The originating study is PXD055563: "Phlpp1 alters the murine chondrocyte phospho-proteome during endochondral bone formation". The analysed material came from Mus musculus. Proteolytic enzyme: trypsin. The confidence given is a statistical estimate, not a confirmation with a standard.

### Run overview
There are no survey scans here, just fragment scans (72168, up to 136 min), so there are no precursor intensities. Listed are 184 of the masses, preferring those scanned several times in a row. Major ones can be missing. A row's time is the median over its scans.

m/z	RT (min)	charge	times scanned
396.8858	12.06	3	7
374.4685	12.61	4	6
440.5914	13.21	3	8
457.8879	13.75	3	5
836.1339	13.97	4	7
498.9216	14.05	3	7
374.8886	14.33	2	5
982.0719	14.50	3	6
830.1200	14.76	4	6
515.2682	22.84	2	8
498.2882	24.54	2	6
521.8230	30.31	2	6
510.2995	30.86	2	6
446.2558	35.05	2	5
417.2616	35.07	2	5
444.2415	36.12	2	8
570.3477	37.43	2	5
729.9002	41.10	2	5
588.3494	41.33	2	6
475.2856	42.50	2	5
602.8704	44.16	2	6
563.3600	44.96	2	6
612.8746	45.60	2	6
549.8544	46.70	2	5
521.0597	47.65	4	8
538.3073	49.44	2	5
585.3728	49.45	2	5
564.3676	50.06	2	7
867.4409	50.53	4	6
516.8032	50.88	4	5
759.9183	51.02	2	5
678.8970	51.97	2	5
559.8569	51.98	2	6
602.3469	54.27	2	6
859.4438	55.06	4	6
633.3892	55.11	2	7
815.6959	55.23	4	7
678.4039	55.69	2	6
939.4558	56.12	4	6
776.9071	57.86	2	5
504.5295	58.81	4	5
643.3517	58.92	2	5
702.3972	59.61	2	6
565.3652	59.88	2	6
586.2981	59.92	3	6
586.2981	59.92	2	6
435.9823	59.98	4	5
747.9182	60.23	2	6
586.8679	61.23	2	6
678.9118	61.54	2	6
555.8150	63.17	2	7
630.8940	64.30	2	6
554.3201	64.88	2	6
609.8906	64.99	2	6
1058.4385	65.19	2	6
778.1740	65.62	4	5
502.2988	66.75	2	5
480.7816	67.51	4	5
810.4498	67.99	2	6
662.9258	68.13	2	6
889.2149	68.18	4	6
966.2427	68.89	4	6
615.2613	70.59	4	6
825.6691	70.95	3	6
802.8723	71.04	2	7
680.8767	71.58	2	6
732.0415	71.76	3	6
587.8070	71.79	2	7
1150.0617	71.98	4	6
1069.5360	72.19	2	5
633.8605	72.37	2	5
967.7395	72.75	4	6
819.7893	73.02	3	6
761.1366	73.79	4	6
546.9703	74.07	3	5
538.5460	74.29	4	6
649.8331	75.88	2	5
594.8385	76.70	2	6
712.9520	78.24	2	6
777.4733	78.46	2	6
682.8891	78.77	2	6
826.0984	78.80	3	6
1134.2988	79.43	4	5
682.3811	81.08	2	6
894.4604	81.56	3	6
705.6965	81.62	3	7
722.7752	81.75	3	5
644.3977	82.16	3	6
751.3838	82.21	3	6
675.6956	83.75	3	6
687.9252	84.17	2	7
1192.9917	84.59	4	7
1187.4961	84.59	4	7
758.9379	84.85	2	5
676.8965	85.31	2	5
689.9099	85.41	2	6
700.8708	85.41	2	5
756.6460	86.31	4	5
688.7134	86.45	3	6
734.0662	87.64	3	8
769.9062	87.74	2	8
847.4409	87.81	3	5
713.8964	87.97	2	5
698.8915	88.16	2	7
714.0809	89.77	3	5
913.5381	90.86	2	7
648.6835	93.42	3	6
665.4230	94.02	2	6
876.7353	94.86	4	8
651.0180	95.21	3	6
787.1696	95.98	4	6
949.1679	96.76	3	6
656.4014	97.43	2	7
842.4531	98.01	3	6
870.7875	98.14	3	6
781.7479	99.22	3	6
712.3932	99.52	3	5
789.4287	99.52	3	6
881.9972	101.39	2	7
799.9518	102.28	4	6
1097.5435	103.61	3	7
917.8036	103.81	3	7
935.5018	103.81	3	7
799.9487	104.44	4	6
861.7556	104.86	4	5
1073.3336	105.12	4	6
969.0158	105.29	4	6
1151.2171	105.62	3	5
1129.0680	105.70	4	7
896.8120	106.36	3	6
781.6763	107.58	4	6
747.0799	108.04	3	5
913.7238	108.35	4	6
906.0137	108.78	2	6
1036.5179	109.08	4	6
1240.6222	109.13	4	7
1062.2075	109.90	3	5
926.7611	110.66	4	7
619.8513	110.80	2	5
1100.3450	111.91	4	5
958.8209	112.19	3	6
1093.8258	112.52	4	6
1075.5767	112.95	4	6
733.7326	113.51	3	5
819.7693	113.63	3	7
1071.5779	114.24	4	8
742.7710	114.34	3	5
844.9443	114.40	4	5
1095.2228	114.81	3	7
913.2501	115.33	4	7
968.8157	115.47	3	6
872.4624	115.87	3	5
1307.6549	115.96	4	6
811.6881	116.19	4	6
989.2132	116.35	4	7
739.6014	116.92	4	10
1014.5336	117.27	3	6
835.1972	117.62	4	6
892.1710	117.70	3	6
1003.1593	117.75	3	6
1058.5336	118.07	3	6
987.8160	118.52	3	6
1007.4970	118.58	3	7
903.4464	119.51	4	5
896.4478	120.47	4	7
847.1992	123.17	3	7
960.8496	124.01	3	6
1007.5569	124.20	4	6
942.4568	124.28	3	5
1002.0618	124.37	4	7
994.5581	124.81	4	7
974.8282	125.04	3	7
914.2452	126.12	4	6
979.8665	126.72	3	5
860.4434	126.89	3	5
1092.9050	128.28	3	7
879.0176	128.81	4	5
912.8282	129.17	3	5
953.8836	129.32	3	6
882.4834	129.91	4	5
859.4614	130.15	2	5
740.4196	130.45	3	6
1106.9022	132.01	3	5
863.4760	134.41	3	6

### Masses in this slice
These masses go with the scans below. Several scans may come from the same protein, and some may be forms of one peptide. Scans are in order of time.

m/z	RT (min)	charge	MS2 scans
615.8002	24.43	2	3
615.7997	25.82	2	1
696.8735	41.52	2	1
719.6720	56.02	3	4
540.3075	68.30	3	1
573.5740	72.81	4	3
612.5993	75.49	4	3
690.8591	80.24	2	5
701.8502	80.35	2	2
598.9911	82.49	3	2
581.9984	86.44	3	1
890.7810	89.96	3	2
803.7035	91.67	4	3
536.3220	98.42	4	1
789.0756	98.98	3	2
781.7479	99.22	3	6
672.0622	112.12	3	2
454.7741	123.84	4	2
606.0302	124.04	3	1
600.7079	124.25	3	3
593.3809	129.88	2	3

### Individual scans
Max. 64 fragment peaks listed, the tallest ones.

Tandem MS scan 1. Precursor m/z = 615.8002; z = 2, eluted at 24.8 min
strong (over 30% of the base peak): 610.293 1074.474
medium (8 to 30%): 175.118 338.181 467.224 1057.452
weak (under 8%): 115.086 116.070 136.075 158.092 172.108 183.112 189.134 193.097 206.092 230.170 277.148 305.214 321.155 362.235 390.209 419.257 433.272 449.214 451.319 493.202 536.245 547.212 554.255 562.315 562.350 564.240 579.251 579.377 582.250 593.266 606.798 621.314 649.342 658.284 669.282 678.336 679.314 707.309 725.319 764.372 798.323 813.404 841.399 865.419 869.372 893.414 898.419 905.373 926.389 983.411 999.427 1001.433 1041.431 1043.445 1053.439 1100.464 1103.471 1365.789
Plausible peptides:
1) (+304.21)-QESN(+0.98)EYR (confidence 0.99)
Source protein: Vimentin (Vim, P20152)
Interpreted peaks:
136.075,imm. Y
158.092,y1-NH3
175.118,y1
305.214,tag ion
321.155,y2-NH3
338.181,y2
433.272,b1
449.214,y3-H2O
467.224,y3
562.315,b2
564.240,y4-H2O
582.250,y4
606.798,prec-H2O++
649.342,b3
669.282,y5
764.372,b4
798.323,y6
865.419,a5
893.414,b5

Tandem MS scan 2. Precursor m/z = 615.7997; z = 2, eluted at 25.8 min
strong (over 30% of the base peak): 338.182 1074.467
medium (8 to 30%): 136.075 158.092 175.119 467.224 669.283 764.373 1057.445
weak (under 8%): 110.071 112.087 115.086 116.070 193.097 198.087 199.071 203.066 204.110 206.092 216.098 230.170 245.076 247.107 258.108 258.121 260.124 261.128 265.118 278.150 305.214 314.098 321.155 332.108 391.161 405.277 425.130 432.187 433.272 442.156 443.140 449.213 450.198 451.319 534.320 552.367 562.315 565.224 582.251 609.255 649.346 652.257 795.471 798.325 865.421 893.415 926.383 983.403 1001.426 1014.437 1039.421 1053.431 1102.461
The same precursor as scan 1. Recurring here: scan 1's b4, b5, y1, y2, y3, y4, y5 and y6.
Plausible peptides:
1) (+304.21)-QESN(+0.98)EYR (confidence 0.99)
Source protein: Vimentin (Vim, P20152)
Interpreted peaks:
112.087,imm. R-NH3
136.075,imm. Y
158.092,y1-NH3
175.119,y1
203.066,SN(+0.98) internal
245.076,N(+0.98)E internal
305.214,tag ion
314.098,ESN(+0.98)-H2O internal
321.155,y2-NH3
332.108,ESN(+0.98) internal
338.182,y2
405.277,a1
433.272,b1
449.213,y3-H2O
450.198,y3-NH3
467.224,y3
534.320,a2
562.315,b2
565.224,y4-NH3
582.251,y4
649.346,b3
652.257,y5-NH3
669.283,y5
764.373,b4
798.325,y6
865.421,a5
893.415,b5

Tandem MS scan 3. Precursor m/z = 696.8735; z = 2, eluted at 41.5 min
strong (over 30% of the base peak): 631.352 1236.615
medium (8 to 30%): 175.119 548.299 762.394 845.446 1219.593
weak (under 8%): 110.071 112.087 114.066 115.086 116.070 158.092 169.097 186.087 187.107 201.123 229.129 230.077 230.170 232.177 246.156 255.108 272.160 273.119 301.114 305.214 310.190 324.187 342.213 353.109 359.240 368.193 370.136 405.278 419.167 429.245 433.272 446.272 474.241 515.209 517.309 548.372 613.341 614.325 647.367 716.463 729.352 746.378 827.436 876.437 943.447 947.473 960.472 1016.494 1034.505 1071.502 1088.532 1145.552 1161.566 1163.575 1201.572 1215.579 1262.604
Plausible peptides:
1) (+304.21)-QDVDNASLAR (confidence 0.99)
Source protein: Vimentin (Vim, P20152)
Interpreted peaks:
112.087,imm. R-NH3
158.092,y1-NH3
175.119,y1
186.087,NA internal
201.123,SL internal
229.129,y2-NH3
230.077,DN internal
246.156,y2
255.108,NAS-H2O internal
272.160,ASL internal
273.119,NAS internal
301.114,DNA internal
305.214,tag ion
342.213,y3-NH3
359.240,y3
405.278,a1
429.245,y4-NH3
433.272,b1
446.272,y4
517.309,y5
548.299,b2
613.341,y6-H2O
614.325,y6-NH3
631.352,y6
647.367,b3
729.352,y7-NH3
746.378,y7
762.394,b4
827.436,y8-H2O
845.446,y8
876.437,b5
943.447,y9-NH3
947.473,b6
960.472,y9
1016.494,b7-H2O
1034.505,b7

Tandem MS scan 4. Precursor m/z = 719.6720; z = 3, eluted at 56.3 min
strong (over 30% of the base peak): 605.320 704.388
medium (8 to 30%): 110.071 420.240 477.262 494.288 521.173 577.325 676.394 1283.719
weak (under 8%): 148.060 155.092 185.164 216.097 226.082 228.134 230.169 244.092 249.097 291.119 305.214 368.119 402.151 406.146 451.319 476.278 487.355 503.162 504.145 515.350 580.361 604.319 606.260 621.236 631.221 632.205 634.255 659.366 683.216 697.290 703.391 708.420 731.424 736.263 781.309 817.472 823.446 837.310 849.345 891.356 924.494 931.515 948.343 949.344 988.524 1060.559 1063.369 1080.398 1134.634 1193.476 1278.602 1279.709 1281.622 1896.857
Plausible peptides:
1) (+304.21)-DGQVINETSQH(+15.99)HDDLE (confidence 0.35)
2) (+304.21)-DGQVINETSQHH(+15.99)DDLE (confidence 0.35)
3) something else (confidence 0.30)
Source protein: Vimentin (Vim, P20152), if the peptide is right
Interpreted peaks under the best match:
110.071,imm. H
148.060,y1
216.097,SQ internal
226.082,NE-H2O internal
228.134,QV internal
244.092,NE internal
291.119,H(+15.99)H internal
305.214,tag ion
368.119,HDD internal
406.146,H(+15.99)HD internal
420.240,b1
477.262,b2
521.173,H(+15.99)HDD internal
577.325,a3
605.320,b3
676.394,a4
704.388,b4
781.309,y6
817.472,b5
891.356,y7-H2O
931.515,b6
1060.559,b7
1896.857,b14

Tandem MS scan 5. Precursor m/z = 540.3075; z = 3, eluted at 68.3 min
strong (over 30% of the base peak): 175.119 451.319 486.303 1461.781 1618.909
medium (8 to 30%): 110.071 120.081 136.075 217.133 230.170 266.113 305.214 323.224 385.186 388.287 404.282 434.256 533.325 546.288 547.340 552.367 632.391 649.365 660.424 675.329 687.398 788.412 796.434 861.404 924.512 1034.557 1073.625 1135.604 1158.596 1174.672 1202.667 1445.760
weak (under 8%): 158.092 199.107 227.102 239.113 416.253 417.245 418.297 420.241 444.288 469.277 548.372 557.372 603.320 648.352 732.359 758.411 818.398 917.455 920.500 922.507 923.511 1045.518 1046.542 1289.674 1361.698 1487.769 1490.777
Plausible peptides:
1) (+304.21)-RLQEIEELER (confidence 0.99)
Source protein: SRSF protein kinase 2 (Srpk2, A0A0R4J124)
Interpreted peaks:
158.092,y1-NH3
175.119,y1
305.214,tag ion
416.253,b4++
417.245,y3
546.288,y4
557.372,b2-NH3
675.329,y5
788.412,y6
917.455,y7
1045.518,y8
1073.625,b6
1158.596,y9
1174.672,a7
1202.667,b7
1618.909,prec

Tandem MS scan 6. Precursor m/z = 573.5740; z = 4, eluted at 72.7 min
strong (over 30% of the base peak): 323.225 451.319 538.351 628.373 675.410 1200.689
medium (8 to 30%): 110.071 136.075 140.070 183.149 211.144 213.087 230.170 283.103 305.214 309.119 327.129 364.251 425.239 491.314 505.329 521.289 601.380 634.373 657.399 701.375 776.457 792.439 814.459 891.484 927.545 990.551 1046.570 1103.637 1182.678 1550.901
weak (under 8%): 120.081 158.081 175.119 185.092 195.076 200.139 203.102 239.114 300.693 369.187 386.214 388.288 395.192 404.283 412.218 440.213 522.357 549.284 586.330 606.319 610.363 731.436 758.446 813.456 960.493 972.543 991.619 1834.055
Plausible peptides:
1) (+304.21)-ETNLESLPLVDTHSK(+304.21) (confidence 0.99)
Source protein: Vimentin (Vim, P20152)
Interpreted peaks:
110.071,imm. H
305.214,tag ion
425.239,PLVD internal
451.319,y1
538.351,y2
586.330,y13+++
657.399,y3-H2O
675.410,y3
758.446,y4-H2O
776.457,y4
813.456,y12-NH3++
960.493,b6-H2O
972.543,y6-H2O
990.551,y6
1103.637,y7
1182.678,y8-H2O
1200.689,y8

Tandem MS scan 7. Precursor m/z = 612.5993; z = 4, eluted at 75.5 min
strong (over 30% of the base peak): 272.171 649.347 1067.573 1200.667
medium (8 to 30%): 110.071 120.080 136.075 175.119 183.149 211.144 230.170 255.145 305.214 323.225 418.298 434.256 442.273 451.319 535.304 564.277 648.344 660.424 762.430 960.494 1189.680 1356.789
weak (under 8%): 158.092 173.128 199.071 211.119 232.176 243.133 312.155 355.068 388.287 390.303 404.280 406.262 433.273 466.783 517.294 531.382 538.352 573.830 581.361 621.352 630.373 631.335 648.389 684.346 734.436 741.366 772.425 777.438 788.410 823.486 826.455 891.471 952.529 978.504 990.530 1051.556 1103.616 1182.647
Plausible peptides:
1) (+304.21)-ETNLESLPLVDTHSK(+304.21)R (confidence 0.99)
Source protein: Vimentin (Vim, P20152)
Interpreted peaks:
110.071,imm. H
158.092,y1-NH3
175.119,y1
305.214,tag ion
406.262,a1
434.256,b1
466.783,y5++
517.294,b2-H2O
535.304,b2
573.830,y7++
621.352,a3
630.373,y8++
631.335,b3-H2O
649.347,b3
734.436,a4
762.430,b4
891.471,b5
960.494,b6-H2O
978.504,b6
1356.789,y9

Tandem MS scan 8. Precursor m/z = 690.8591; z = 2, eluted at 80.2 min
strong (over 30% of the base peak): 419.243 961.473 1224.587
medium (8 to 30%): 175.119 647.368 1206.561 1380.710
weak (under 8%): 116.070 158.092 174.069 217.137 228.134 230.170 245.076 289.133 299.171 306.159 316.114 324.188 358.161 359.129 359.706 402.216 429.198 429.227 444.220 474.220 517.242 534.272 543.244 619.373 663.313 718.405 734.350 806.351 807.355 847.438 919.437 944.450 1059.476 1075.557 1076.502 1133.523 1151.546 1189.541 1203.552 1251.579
Plausible peptides:
1) (+304.21)-DNLAEDIMR (confidence 0.99)
Source protein: Vimentin (Vim, P20152)
Interpreted peaks:
158.092,y1-NH3
175.119,y1
228.134,NL internal
245.076,ED internal
289.133,y2-NH3
299.171,NLA internal
306.159,y2
316.114,AED internal
358.161,EDI internal
402.216,y3-NH3
419.243,y3
429.198,LAED internal
517.242,y4-NH3
534.272,y4
619.373,a3
647.368,b3
663.313,y5
718.405,b4
734.350,y6
961.473,y8
1075.557,b7
1380.710,prec

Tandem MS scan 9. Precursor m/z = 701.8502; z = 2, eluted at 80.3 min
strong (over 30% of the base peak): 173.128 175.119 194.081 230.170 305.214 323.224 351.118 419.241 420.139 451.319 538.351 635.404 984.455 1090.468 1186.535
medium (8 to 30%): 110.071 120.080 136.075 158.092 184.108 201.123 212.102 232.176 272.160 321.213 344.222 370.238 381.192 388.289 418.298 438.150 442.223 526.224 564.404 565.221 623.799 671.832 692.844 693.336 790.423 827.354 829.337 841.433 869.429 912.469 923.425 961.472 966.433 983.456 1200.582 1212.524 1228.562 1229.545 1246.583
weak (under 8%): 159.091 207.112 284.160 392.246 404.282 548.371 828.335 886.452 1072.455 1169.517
Against scan 8, the neutral mass is about 21.98 Da heavier. Shared peaks include that scan's y1, y3 and y8.
Plausible peptides:
1) (+304.21)-DNLAEDIMR with a sodium ion in place of a proton (+21.982 Da); the site is not settled (confidence 0.90)
Source protein: Vimentin (Vim, P20152)
Interpreted peaks:
158.092,y1-NH3
175.119,y1
305.214,tag ion
419.241,y3
442.223,b1
692.844,prec-H2O++
693.336,prec-NH3++
841.433,a5
869.429,b5
961.472,y8
984.455,b6

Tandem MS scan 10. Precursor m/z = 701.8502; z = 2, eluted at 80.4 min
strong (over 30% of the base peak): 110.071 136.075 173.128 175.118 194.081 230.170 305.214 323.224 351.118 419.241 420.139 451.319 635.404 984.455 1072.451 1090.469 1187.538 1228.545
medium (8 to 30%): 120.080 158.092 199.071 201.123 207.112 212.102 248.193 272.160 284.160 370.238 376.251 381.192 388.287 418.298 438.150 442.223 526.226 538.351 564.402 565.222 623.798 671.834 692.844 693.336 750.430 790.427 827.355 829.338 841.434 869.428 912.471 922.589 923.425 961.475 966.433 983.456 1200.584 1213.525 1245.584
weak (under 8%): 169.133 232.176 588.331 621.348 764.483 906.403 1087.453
Same precursor as scan 9 and at about the same time. Recurring here: scan 9's b1, b5, b6, y1, y3 and y8.
Plausible peptides:
1) (+304.21)-DNLAEDIMR, carrying a sodium ion in place of a proton (+21.982 Da) at an undetermined site (confidence 0.90)
Source protein: Vimentin (Vim, P20152)
Interpreted peaks:
158.092,y1-NH3
175.118,y1
305.214,tag ion
419.241,y3
442.223,b1
692.844,prec-H2O++
693.336,prec-NH3++
841.434,a5
869.428,b5
961.475,y8
984.455,b6

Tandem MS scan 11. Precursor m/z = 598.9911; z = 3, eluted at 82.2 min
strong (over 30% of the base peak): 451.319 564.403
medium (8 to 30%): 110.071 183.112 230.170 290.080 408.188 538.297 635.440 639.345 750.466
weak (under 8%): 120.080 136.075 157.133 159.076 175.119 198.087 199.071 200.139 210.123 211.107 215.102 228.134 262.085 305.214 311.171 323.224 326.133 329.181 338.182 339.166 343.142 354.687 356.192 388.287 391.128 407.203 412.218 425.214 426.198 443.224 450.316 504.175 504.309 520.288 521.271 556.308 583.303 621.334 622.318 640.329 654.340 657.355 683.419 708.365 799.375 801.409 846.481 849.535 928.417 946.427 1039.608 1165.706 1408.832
Plausible peptides:
1) QVQSLTC(+57.02)EVDALK(+304.21) (confidence 0.99)
Source protein: Vimentin (Vim, P20152)
Interpreted peaks:
200.139,a2
210.123,b2-H2O
211.107,b2-NH3
215.102,VD internal
228.134,b2
262.085,TC(+57.02) internal
290.080,C(+57.02)E internal
305.214,tag ion
311.171,QSL-H2O internal
329.181,QSL internal
338.182,b3-H2O
339.166,b3-NH3
356.192,b3
391.128,TC(+57.02)E internal
425.214,b4-H2O
426.198,b4-NH3
443.224,b4
451.319,y1
504.175,C(+57.02)EVD internal
538.297,b5-H2O
556.308,b5
564.403,y2
635.440,y3
639.345,b6-H2O
640.329,b6-NH3
657.355,b6
750.466,y4
799.375,b7-H2O
849.535,y5
928.417,b8-H2O
946.427,b8

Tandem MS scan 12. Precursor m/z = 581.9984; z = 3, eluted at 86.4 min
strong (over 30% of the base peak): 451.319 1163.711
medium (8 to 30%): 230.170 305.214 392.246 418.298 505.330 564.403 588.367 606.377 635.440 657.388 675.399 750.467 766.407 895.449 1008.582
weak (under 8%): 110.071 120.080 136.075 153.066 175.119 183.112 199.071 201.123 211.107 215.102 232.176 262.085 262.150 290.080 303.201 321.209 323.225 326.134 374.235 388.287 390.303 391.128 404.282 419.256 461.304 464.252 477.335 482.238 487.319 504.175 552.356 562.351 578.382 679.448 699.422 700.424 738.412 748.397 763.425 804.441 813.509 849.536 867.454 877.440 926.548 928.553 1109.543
Compared with scan 11, this peptide measures about 50.98 Da lighter. Shared peaks include scan 11's y1, y2, y3, y4 and y5. Moved by the same mass: scan 11's b4 to 392.246 (b1 here), b5 to 505.330 (b2 here), b6 to 606.377 (b3 here), b8 to 895.449 (b5 here).
Plausible peptides:
1) (+304.21)-SLTC(+57.02)EVDALK(+304.21) (confidence 0.99)
Source protein: Vimentin (Vim, P20152)
Interpreted peaks:
215.102,VD internal
262.085,TC(+57.02) internal
290.080,C(+57.02)E internal
305.214,tag ion
391.128,TC(+57.02)E internal
392.246,b1
451.319,y1
477.335,a2
487.319,b2-H2O
504.175,C(+57.02)EVD internal
505.330,b2
564.403,y2
578.382,a3
588.367,b3-H2O
606.377,b3
635.440,y3
738.412,a4
748.397,b4-H2O
750.467,y4
766.407,b4
849.536,y5
867.454,a5
877.440,b5-H2O
895.449,b5
1109.543,b7

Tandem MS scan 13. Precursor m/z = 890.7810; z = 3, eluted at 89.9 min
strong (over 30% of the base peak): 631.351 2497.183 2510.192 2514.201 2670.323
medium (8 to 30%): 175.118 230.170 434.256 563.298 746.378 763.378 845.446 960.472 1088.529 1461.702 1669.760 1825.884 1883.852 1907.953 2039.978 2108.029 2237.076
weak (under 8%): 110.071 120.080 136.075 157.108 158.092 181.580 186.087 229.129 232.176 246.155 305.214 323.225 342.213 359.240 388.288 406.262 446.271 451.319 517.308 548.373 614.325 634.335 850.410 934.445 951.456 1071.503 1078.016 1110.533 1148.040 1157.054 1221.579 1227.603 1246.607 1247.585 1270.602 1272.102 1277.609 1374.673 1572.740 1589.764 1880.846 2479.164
Relative to scan 3, the neutral mass is about 1277.59 Da heavier. The peaks in common include that scan's y2, y3, y4, y5, y6, y7, y8 and y9. Shifted by that mass: that scan's b2 to 1825.884 (b13 here), b4 to 2039.978 (b15 here).
Plausible peptides:
1) (+304.21)-EEAESTLQSFRQDVDNASLAR (confidence 0.99)
Source protein: Vimentin (Vim, P20152)
Interpreted peaks:
120.080,imm. F
157.108,y1-H2O
158.092,y1-NH3
175.118,y1
186.087,NA internal
229.129,y2-NH3
246.155,y2
305.214,tag ion
342.213,y3-NH3
359.240,y3
406.262,a1
434.256,b1
446.271,y4
517.308,y5
563.298,b2
614.325,y6-NH3
631.351,y6
634.335,b3
746.378,y7
763.378,b4
845.446,y8
850.410,b5
951.456,b6
960.472,y9
1071.503,y10-NH3
1088.529,y10
1110.533,y20-NH3++
1148.040,b18-NH3++
1227.603,y11-NH3
1374.673,y12-NH3
1461.702,y13-NH3
1589.764,y14-NH3
1825.884,b13
1907.953,y17
2039.978,b15
2108.029,y19
2237.076,y20
2479.164,b20-NH3
2670.323,prec

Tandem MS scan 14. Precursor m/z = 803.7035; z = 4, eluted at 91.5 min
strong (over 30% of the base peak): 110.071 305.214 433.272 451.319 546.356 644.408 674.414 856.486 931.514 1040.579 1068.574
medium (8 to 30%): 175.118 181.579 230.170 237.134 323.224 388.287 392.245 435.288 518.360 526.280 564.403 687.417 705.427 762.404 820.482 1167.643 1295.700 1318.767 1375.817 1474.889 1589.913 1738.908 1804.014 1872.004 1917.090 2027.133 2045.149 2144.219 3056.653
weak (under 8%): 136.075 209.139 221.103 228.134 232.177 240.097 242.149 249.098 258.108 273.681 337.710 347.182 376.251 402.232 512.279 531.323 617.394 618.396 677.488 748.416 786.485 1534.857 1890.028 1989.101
Plausible peptides:
1) (+304.21)-QIQEQHVQIDVDVSK(+304.21)PDLTAALR (confidence 0.99)
Source protein: Vimentin (Vim, P20152)
Interpreted peaks:
110.071,imm. H
175.118,y1
209.139,HV-CO internal
228.134,VQ internal
237.134,HV internal
240.097,QE-H2O internal
242.149,IQ internal
258.108,QE internal
305.214,tag ion
433.272,b1
518.360,a2
526.280,b6-NH3++
531.323,y5
546.356,b2
617.394,SK(+304.21)P internal
644.408,y6
674.414,b3
762.404,b10++
856.486,y8
931.514,b5
1040.579,a6
1068.574,b6
1167.643,b7
1295.700,b8
1375.817,y10
1474.889,y11
1589.913,y12
1804.014,y14
1917.090,y15
2027.133,y16-H2O
2045.149,y16
2144.219,y17

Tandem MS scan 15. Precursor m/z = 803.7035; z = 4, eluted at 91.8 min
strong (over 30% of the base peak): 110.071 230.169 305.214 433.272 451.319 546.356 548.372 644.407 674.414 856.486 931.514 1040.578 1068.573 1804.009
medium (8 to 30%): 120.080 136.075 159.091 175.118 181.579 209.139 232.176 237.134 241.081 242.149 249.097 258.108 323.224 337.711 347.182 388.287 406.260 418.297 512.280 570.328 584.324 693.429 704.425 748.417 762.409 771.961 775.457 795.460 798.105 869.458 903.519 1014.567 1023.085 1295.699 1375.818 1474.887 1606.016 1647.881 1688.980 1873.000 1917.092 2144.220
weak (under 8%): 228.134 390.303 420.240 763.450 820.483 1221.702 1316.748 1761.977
Same precursor as scan 14 and at about the same time. Recurring here: that scan's y1, y6, y8, y10, y11, y14, y15 and y17.
Plausible peptides:
1) (+304.21)-QIQEQHVQIDVDVSK(+304.21)PDLTAALR (confidence 0.99)
Source protein: Vimentin (Vim, P20152)
Interpreted peaks:
110.071,imm. H
175.118,y1
209.139,HV-CO internal
228.134,VQ internal
237.134,HV internal
242.149,IQ internal
258.108,QE internal
305.214,tag ion
433.272,b1
546.356,b2
584.324,b7++
644.407,y6
674.414,b3
762.409,b10++
795.460,y12++
856.486,y8
869.458,b12++
903.519,a5
931.514,b5
1014.567,y16-NH3++
1023.085,y16++
1040.578,a6
1068.573,b6
1295.699,b8
1375.818,y10
1474.887,y11
1688.980,y13
1804.009,y14
1917.092,y15
2144.220,y17

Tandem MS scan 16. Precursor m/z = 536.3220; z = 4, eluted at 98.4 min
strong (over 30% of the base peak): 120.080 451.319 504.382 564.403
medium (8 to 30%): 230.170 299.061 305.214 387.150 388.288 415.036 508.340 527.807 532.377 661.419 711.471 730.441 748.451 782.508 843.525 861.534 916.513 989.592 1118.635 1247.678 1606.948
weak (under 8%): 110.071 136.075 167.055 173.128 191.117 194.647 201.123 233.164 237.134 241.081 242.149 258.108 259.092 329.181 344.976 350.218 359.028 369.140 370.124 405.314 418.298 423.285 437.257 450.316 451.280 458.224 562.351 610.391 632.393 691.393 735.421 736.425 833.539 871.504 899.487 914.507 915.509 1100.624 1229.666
Plausible peptides:
1) K(+304.21)VESLQEEIAFLK(+304.21) (confidence 0.98)
Source protein: Vimentin (Vim, P20152)
Interpreted peaks:
120.080,imm. F
173.128,SL-CO internal
201.123,SL internal
241.081,EE-H2O internal
242.149,LQ internal
258.108,QE internal
259.092,EE internal
305.214,tag ion
329.181,SLQ internal
369.140,QEE-H2O internal
387.150,QEE internal
405.314,a1
451.319,y1
458.224,ESLQ internal
504.382,a2
532.377,b2
564.403,y2
661.419,b3
711.471,y3
730.441,b4-H2O
748.451,b4
782.508,y4
833.539,a5
843.525,b5-H2O
861.534,b5
989.592,b6
1100.624,b7-H2O
1118.635,b7
1229.666,b8-H2O
1247.678,b8

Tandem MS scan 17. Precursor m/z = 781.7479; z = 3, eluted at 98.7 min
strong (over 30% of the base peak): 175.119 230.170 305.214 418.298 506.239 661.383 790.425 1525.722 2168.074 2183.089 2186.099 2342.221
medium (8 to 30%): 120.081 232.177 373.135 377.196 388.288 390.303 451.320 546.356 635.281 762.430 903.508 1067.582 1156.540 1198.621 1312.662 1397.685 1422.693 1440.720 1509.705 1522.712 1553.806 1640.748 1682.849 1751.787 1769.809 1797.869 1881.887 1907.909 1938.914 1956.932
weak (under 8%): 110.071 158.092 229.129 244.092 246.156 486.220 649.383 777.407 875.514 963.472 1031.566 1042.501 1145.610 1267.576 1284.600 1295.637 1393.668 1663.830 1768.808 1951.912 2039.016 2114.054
Plausible peptides:
1) (+304.21)-LQDEIQNMK(+304.21)EEMAR (confidence 0.99)
Source protein: Vimentin (Vim, P20152)
Interpreted peaks:
158.092,y1-NH3
175.119,y1
229.129,y2-NH3
244.092,QD internal
246.156,y2
305.214,tag ion
373.135,QDE internal
377.196,y3
390.303,a1
418.298,b1
486.220,QDEI internal
506.239,y4
546.356,b2
635.281,y5
661.383,b3
762.430,a4
777.407,y10++
790.425,b4
875.514,a5
903.508,b5
963.472,y13++
1031.566,b6
1067.582,y6
1145.610,b7
1198.621,y7
1295.637,y8-NH3
1312.662,y8
1440.720,y9
1553.806,y10
1682.849,y11
1797.869,y12
1907.909,y13-H2O

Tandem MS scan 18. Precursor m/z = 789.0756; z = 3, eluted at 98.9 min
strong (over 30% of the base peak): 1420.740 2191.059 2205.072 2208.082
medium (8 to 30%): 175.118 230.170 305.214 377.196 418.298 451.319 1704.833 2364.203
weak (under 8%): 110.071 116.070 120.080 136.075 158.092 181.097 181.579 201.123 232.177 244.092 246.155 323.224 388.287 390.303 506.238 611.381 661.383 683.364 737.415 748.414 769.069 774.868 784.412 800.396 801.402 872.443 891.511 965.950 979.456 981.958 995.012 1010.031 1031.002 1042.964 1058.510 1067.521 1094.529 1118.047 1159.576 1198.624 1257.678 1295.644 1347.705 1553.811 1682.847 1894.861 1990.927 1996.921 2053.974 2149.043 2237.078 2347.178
Against scan 17, this peptide measures about 21.98 Da heavier. Recurring here: scan 17's b1, b3, y1, y2, y3, y4, y7 and y10. Moved by the same mass: scan 17's y11 to 1704.833.
Plausible peptides:
1) (+304.21)-LQDEIQNMK(+304.21)EEMAR with a sodium ion in place of a proton (+21.982 Da); the site is not settled (confidence 0.90)
Source protein: Vimentin (Vim, P20152)
Interpreted peaks:
158.092,y1-NH3
175.118,y1
246.155,y2
305.214,tag ion
377.196,y3
390.303,a1
418.298,b1
506.238,y4
661.383,b3
965.950,y13-NH3++
995.012,b11++
1198.624,y7
1295.644,y8-NH3
1553.811,y10
1704.833,y11

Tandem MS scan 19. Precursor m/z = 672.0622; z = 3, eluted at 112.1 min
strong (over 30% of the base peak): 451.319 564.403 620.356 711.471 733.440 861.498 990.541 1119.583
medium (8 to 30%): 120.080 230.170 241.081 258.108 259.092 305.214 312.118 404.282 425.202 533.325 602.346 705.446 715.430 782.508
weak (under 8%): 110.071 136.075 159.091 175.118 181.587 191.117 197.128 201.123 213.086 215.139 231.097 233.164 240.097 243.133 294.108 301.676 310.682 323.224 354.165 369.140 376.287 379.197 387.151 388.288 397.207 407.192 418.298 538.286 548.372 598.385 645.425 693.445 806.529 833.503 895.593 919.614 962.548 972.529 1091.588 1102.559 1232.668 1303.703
Relative to scan 16, the neutral mass is about 128.09 Da lighter. The peaks in common include scan 16's y1, y2, y3 and y4. Shifted by that mass: that scan's b2 to 404.282 (b1 here), b3 to 533.325 (b2 here), b4 to 620.356 (b3 here), b5 to 733.440 (b4 here), b6 to 861.498 (b5 here).
Plausible peptides:
1) (+304.21)-VESLQEEIAFLK(+304.21) (confidence 0.99)
Source protein: Vimentin (Vim, P20152)
Interpreted peaks:
120.080,imm. F
201.123,SL internal
215.139,EI-CO internal
231.097,EE-CO internal
240.097,QE-H2O internal
241.081,EE-H2O internal
243.133,EI internal
258.108,QE internal
259.092,EE internal
305.214,tag ion
369.140,QEE-H2O internal
376.287,a1
387.151,QEE internal
404.282,b1
451.319,y1
533.325,b2
564.403,y2
602.346,b3-H2O
620.356,b3
705.446,a4
711.471,y3
715.430,b4-H2O
733.440,b4
782.508,y4
833.503,a5
861.498,b5
895.593,y5
962.548,a6
972.529,b6-H2O
990.541,b6
1091.588,a7
1102.559,b7-NH3
1119.583,b7
1232.668,b8
1303.703,b9

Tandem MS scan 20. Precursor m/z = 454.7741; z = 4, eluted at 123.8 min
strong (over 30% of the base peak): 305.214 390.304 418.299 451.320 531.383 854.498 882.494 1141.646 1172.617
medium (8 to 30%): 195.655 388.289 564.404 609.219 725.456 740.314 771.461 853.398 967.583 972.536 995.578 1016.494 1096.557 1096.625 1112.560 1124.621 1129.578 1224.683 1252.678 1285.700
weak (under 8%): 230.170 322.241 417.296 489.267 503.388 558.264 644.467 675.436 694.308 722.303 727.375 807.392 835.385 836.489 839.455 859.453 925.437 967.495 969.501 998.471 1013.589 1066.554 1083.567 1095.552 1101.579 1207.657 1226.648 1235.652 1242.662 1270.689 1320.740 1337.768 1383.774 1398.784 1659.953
Plausible peptides:
1) (+304.21)-ILLAELEQLK(+304.21) + a calcium ion in place of two protons (+37.947 Da) (site open) (confidence 0.90)
Source protein: Vimentin (Vim, P20152)
Interpreted peaks:
305.214,tag ion
390.304,a1
418.299,b1
451.320,y1
503.388,a2
531.383,b2
564.404,y2
644.467,b3
675.436,y3-NH3
854.498,a5
882.494,b5
967.583,a6
995.578,b6
1083.567,y6-H2O
1096.625,a7
1101.579,y6
1124.621,b7
1172.617,y7
1224.683,a8
1235.652,b8-NH3
1252.678,b8
1285.700,y8
1398.784,y9

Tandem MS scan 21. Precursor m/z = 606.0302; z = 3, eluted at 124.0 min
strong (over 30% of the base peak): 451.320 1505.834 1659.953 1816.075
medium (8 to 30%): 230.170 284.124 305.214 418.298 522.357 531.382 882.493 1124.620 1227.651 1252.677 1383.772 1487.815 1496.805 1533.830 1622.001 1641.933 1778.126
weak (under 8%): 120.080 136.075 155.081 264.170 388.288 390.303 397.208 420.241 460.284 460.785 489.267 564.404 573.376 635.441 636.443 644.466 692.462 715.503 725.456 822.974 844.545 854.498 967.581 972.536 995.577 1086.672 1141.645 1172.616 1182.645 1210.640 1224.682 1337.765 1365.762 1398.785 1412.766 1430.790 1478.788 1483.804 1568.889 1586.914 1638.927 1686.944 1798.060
Same neutral mass as scan 20, in a different charge state and at about the same time. The peaks in common include scan 20's b5, b6, b7, b8, y1, y2, y7 and y9.
Plausible peptides:
1) (+304.21)-ILLAELEQLK(+304.21) plus a calcium ion in place of two protons (+37.947 Da), site not determined (confidence 0.90)
Source protein: Vimentin (Vim, P20152)
Interpreted peaks:
305.214,tag ion
390.303,a1
418.298,b1
451.320,y1
531.382,b2
564.404,y2
644.466,b3
692.462,y3
715.503,b4
854.498,a5
882.493,b5
967.581,a6
995.577,b6
1124.620,b7
1172.616,y7
1224.682,a8
1252.677,b8
1337.765,a9
1365.762,b9
1398.785,y9
1816.075,prec

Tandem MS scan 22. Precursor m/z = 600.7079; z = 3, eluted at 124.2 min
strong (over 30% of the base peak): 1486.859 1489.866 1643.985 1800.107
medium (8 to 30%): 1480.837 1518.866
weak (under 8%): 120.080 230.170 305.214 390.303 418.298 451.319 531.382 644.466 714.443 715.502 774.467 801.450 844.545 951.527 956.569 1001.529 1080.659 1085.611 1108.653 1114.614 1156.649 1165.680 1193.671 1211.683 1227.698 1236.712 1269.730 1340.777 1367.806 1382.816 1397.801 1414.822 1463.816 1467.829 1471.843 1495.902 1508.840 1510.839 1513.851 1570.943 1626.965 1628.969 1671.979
Plausible peptides:
1) (+304.21)-ILLAELEQLK(+304.21) with a sodium ion in place of a proton (+21.982 Da); the site is not settled (confidence 0.40)
2) something else (confidence 0.60)
Source protein: Vimentin (Vim, P20152), if the peptide is right
Interpreted peaks:
305.214,tag ion
390.303,a1
418.298,b1
451.319,y1
531.382,b2
644.466,b3
715.502,b4
844.545,b5
956.569,y5
1080.659,a7
1085.611,y6
1108.653,b7
1156.649,y7
1236.712,b8
1269.730,y8
1382.816,y9
1800.107,prec

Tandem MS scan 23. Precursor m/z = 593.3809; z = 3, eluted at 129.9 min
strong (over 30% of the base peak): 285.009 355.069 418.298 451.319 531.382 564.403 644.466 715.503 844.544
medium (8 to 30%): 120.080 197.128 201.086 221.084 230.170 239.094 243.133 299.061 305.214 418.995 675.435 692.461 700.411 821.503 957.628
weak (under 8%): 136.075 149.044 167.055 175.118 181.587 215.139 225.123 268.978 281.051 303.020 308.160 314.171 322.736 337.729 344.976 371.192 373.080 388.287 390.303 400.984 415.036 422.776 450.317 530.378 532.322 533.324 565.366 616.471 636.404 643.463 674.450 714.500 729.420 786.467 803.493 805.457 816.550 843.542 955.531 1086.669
Relative to scan 20, the neutral mass is about 37.95 Da lighter. Shared peaks include scan 20's b1, b2, b3, y1 and y2. Moved by the same mass: that scan's b5 to 844.544, b6 to 957.628, b7 to 1086.669.
Plausible peptides:
1) (+304.21)-ILLAELEQLK(+304.21) (confidence 0.99)
Source protein: Vimentin (Vim, P20152)
Interpreted peaks:
201.086,AE internal
215.139,EL-CO internal
225.123,EL-H2O internal
243.133,EL internal
305.214,tag ion
314.171,LAE internal
371.192,LEQ internal
390.303,a1
418.298,b1
451.319,y1
531.382,b2
532.322,y6++
564.403,y2
616.471,a3
644.466,b3
674.450,y3-H2O
675.435,y3-NH3
692.461,y3
715.503,b4
803.493,y4-H2O
816.550,a5
821.503,y4
844.544,b5
957.628,b6
1086.669,b7

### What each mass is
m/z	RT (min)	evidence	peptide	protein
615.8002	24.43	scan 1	(+304.21)-QESN(+0.98)EYR	Vim
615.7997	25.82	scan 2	(+304.21)-QESN(+0.98)EYR	Vim
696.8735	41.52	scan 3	(+304.21)-QDVDNASLAR	Vim
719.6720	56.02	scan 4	(+304.21)-DGQVINETSQH(+15.99)HDDLE (only a guess)	Vim, if the peptide is right
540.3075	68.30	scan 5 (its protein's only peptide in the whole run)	(+304.21)-RLQEIEELER	Srpk2 (rests on one peptide)
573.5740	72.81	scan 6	(+304.21)-ETNLESLPLVDTHSK(+304.21)	Vim
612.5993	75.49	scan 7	(+304.21)-ETNLESLPLVDTHSK(+304.21)R	Vim
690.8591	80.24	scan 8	(+304.21)-DNLAEDIMR	Vim
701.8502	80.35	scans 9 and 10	(+304.21)-DNLAEDIMR and a sodium ion in place of a proton (+21.982 Da), position not fixed by the fragments	Vim
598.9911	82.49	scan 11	QVQSLTC(+57.02)EVDALK(+304.21)	Vim
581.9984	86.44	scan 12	(+304.21)-SLTC(+57.02)EVDALK(+304.21)	Vim
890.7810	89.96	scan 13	(+304.21)-EEAESTLQSFRQDVDNASLAR	Vim
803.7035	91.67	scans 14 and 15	(+304.21)-QIQEQHVQIDVDVSK(+304.21)PDLTAALR	Vim
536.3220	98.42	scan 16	K(+304.21)VESLQEEIAFLK(+304.21)	Vim
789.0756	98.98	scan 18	(+304.21)-LQDEIQNMK(+304.21)EEMAR with a sodium ion in place of a proton (+21.982 Da); the site is not settled	Vim
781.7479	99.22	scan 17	(+304.21)-LQDEIQNMK(+304.21)EEMAR	Vim
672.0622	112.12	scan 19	(+304.21)-VESLQEEIAFLK(+304.21)	Vim
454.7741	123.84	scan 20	(+304.21)-ILLAELEQLK(+304.21) with a calcium ion in place of two protons (+37.947 Da) (unlocalised)	Vim
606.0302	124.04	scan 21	(+304.21)-ILLAELEQLK(+304.21) and a calcium ion in place of two protons (+37.947 Da), position not fixed by the fragments	Vim
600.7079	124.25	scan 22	(+304.21)-ILLAELEQLK(+304.21) and a sodium ion in place of a proton (+21.982 Da), position not fixed by the fragments (only a guess)	Vim, if the peptide is right
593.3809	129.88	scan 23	(+304.21)-ILLAELEQLK(+304.21)	Vim

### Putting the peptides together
- Scans 1, 2, 3, 6, 7, 8, 9, 10, 11, 12, 13, 14, 15, 16, 17, 18, 19, 20, 21 and 23: 13 peptides of Vimentin (Vim, P20152). These scans cover residues 130-139, 176-184, 197-217, 223-235, 248-270, 314-320, 322-334, 365-378 and 425-440 of its 466 residues. Scans 4 and 22 may belong here too.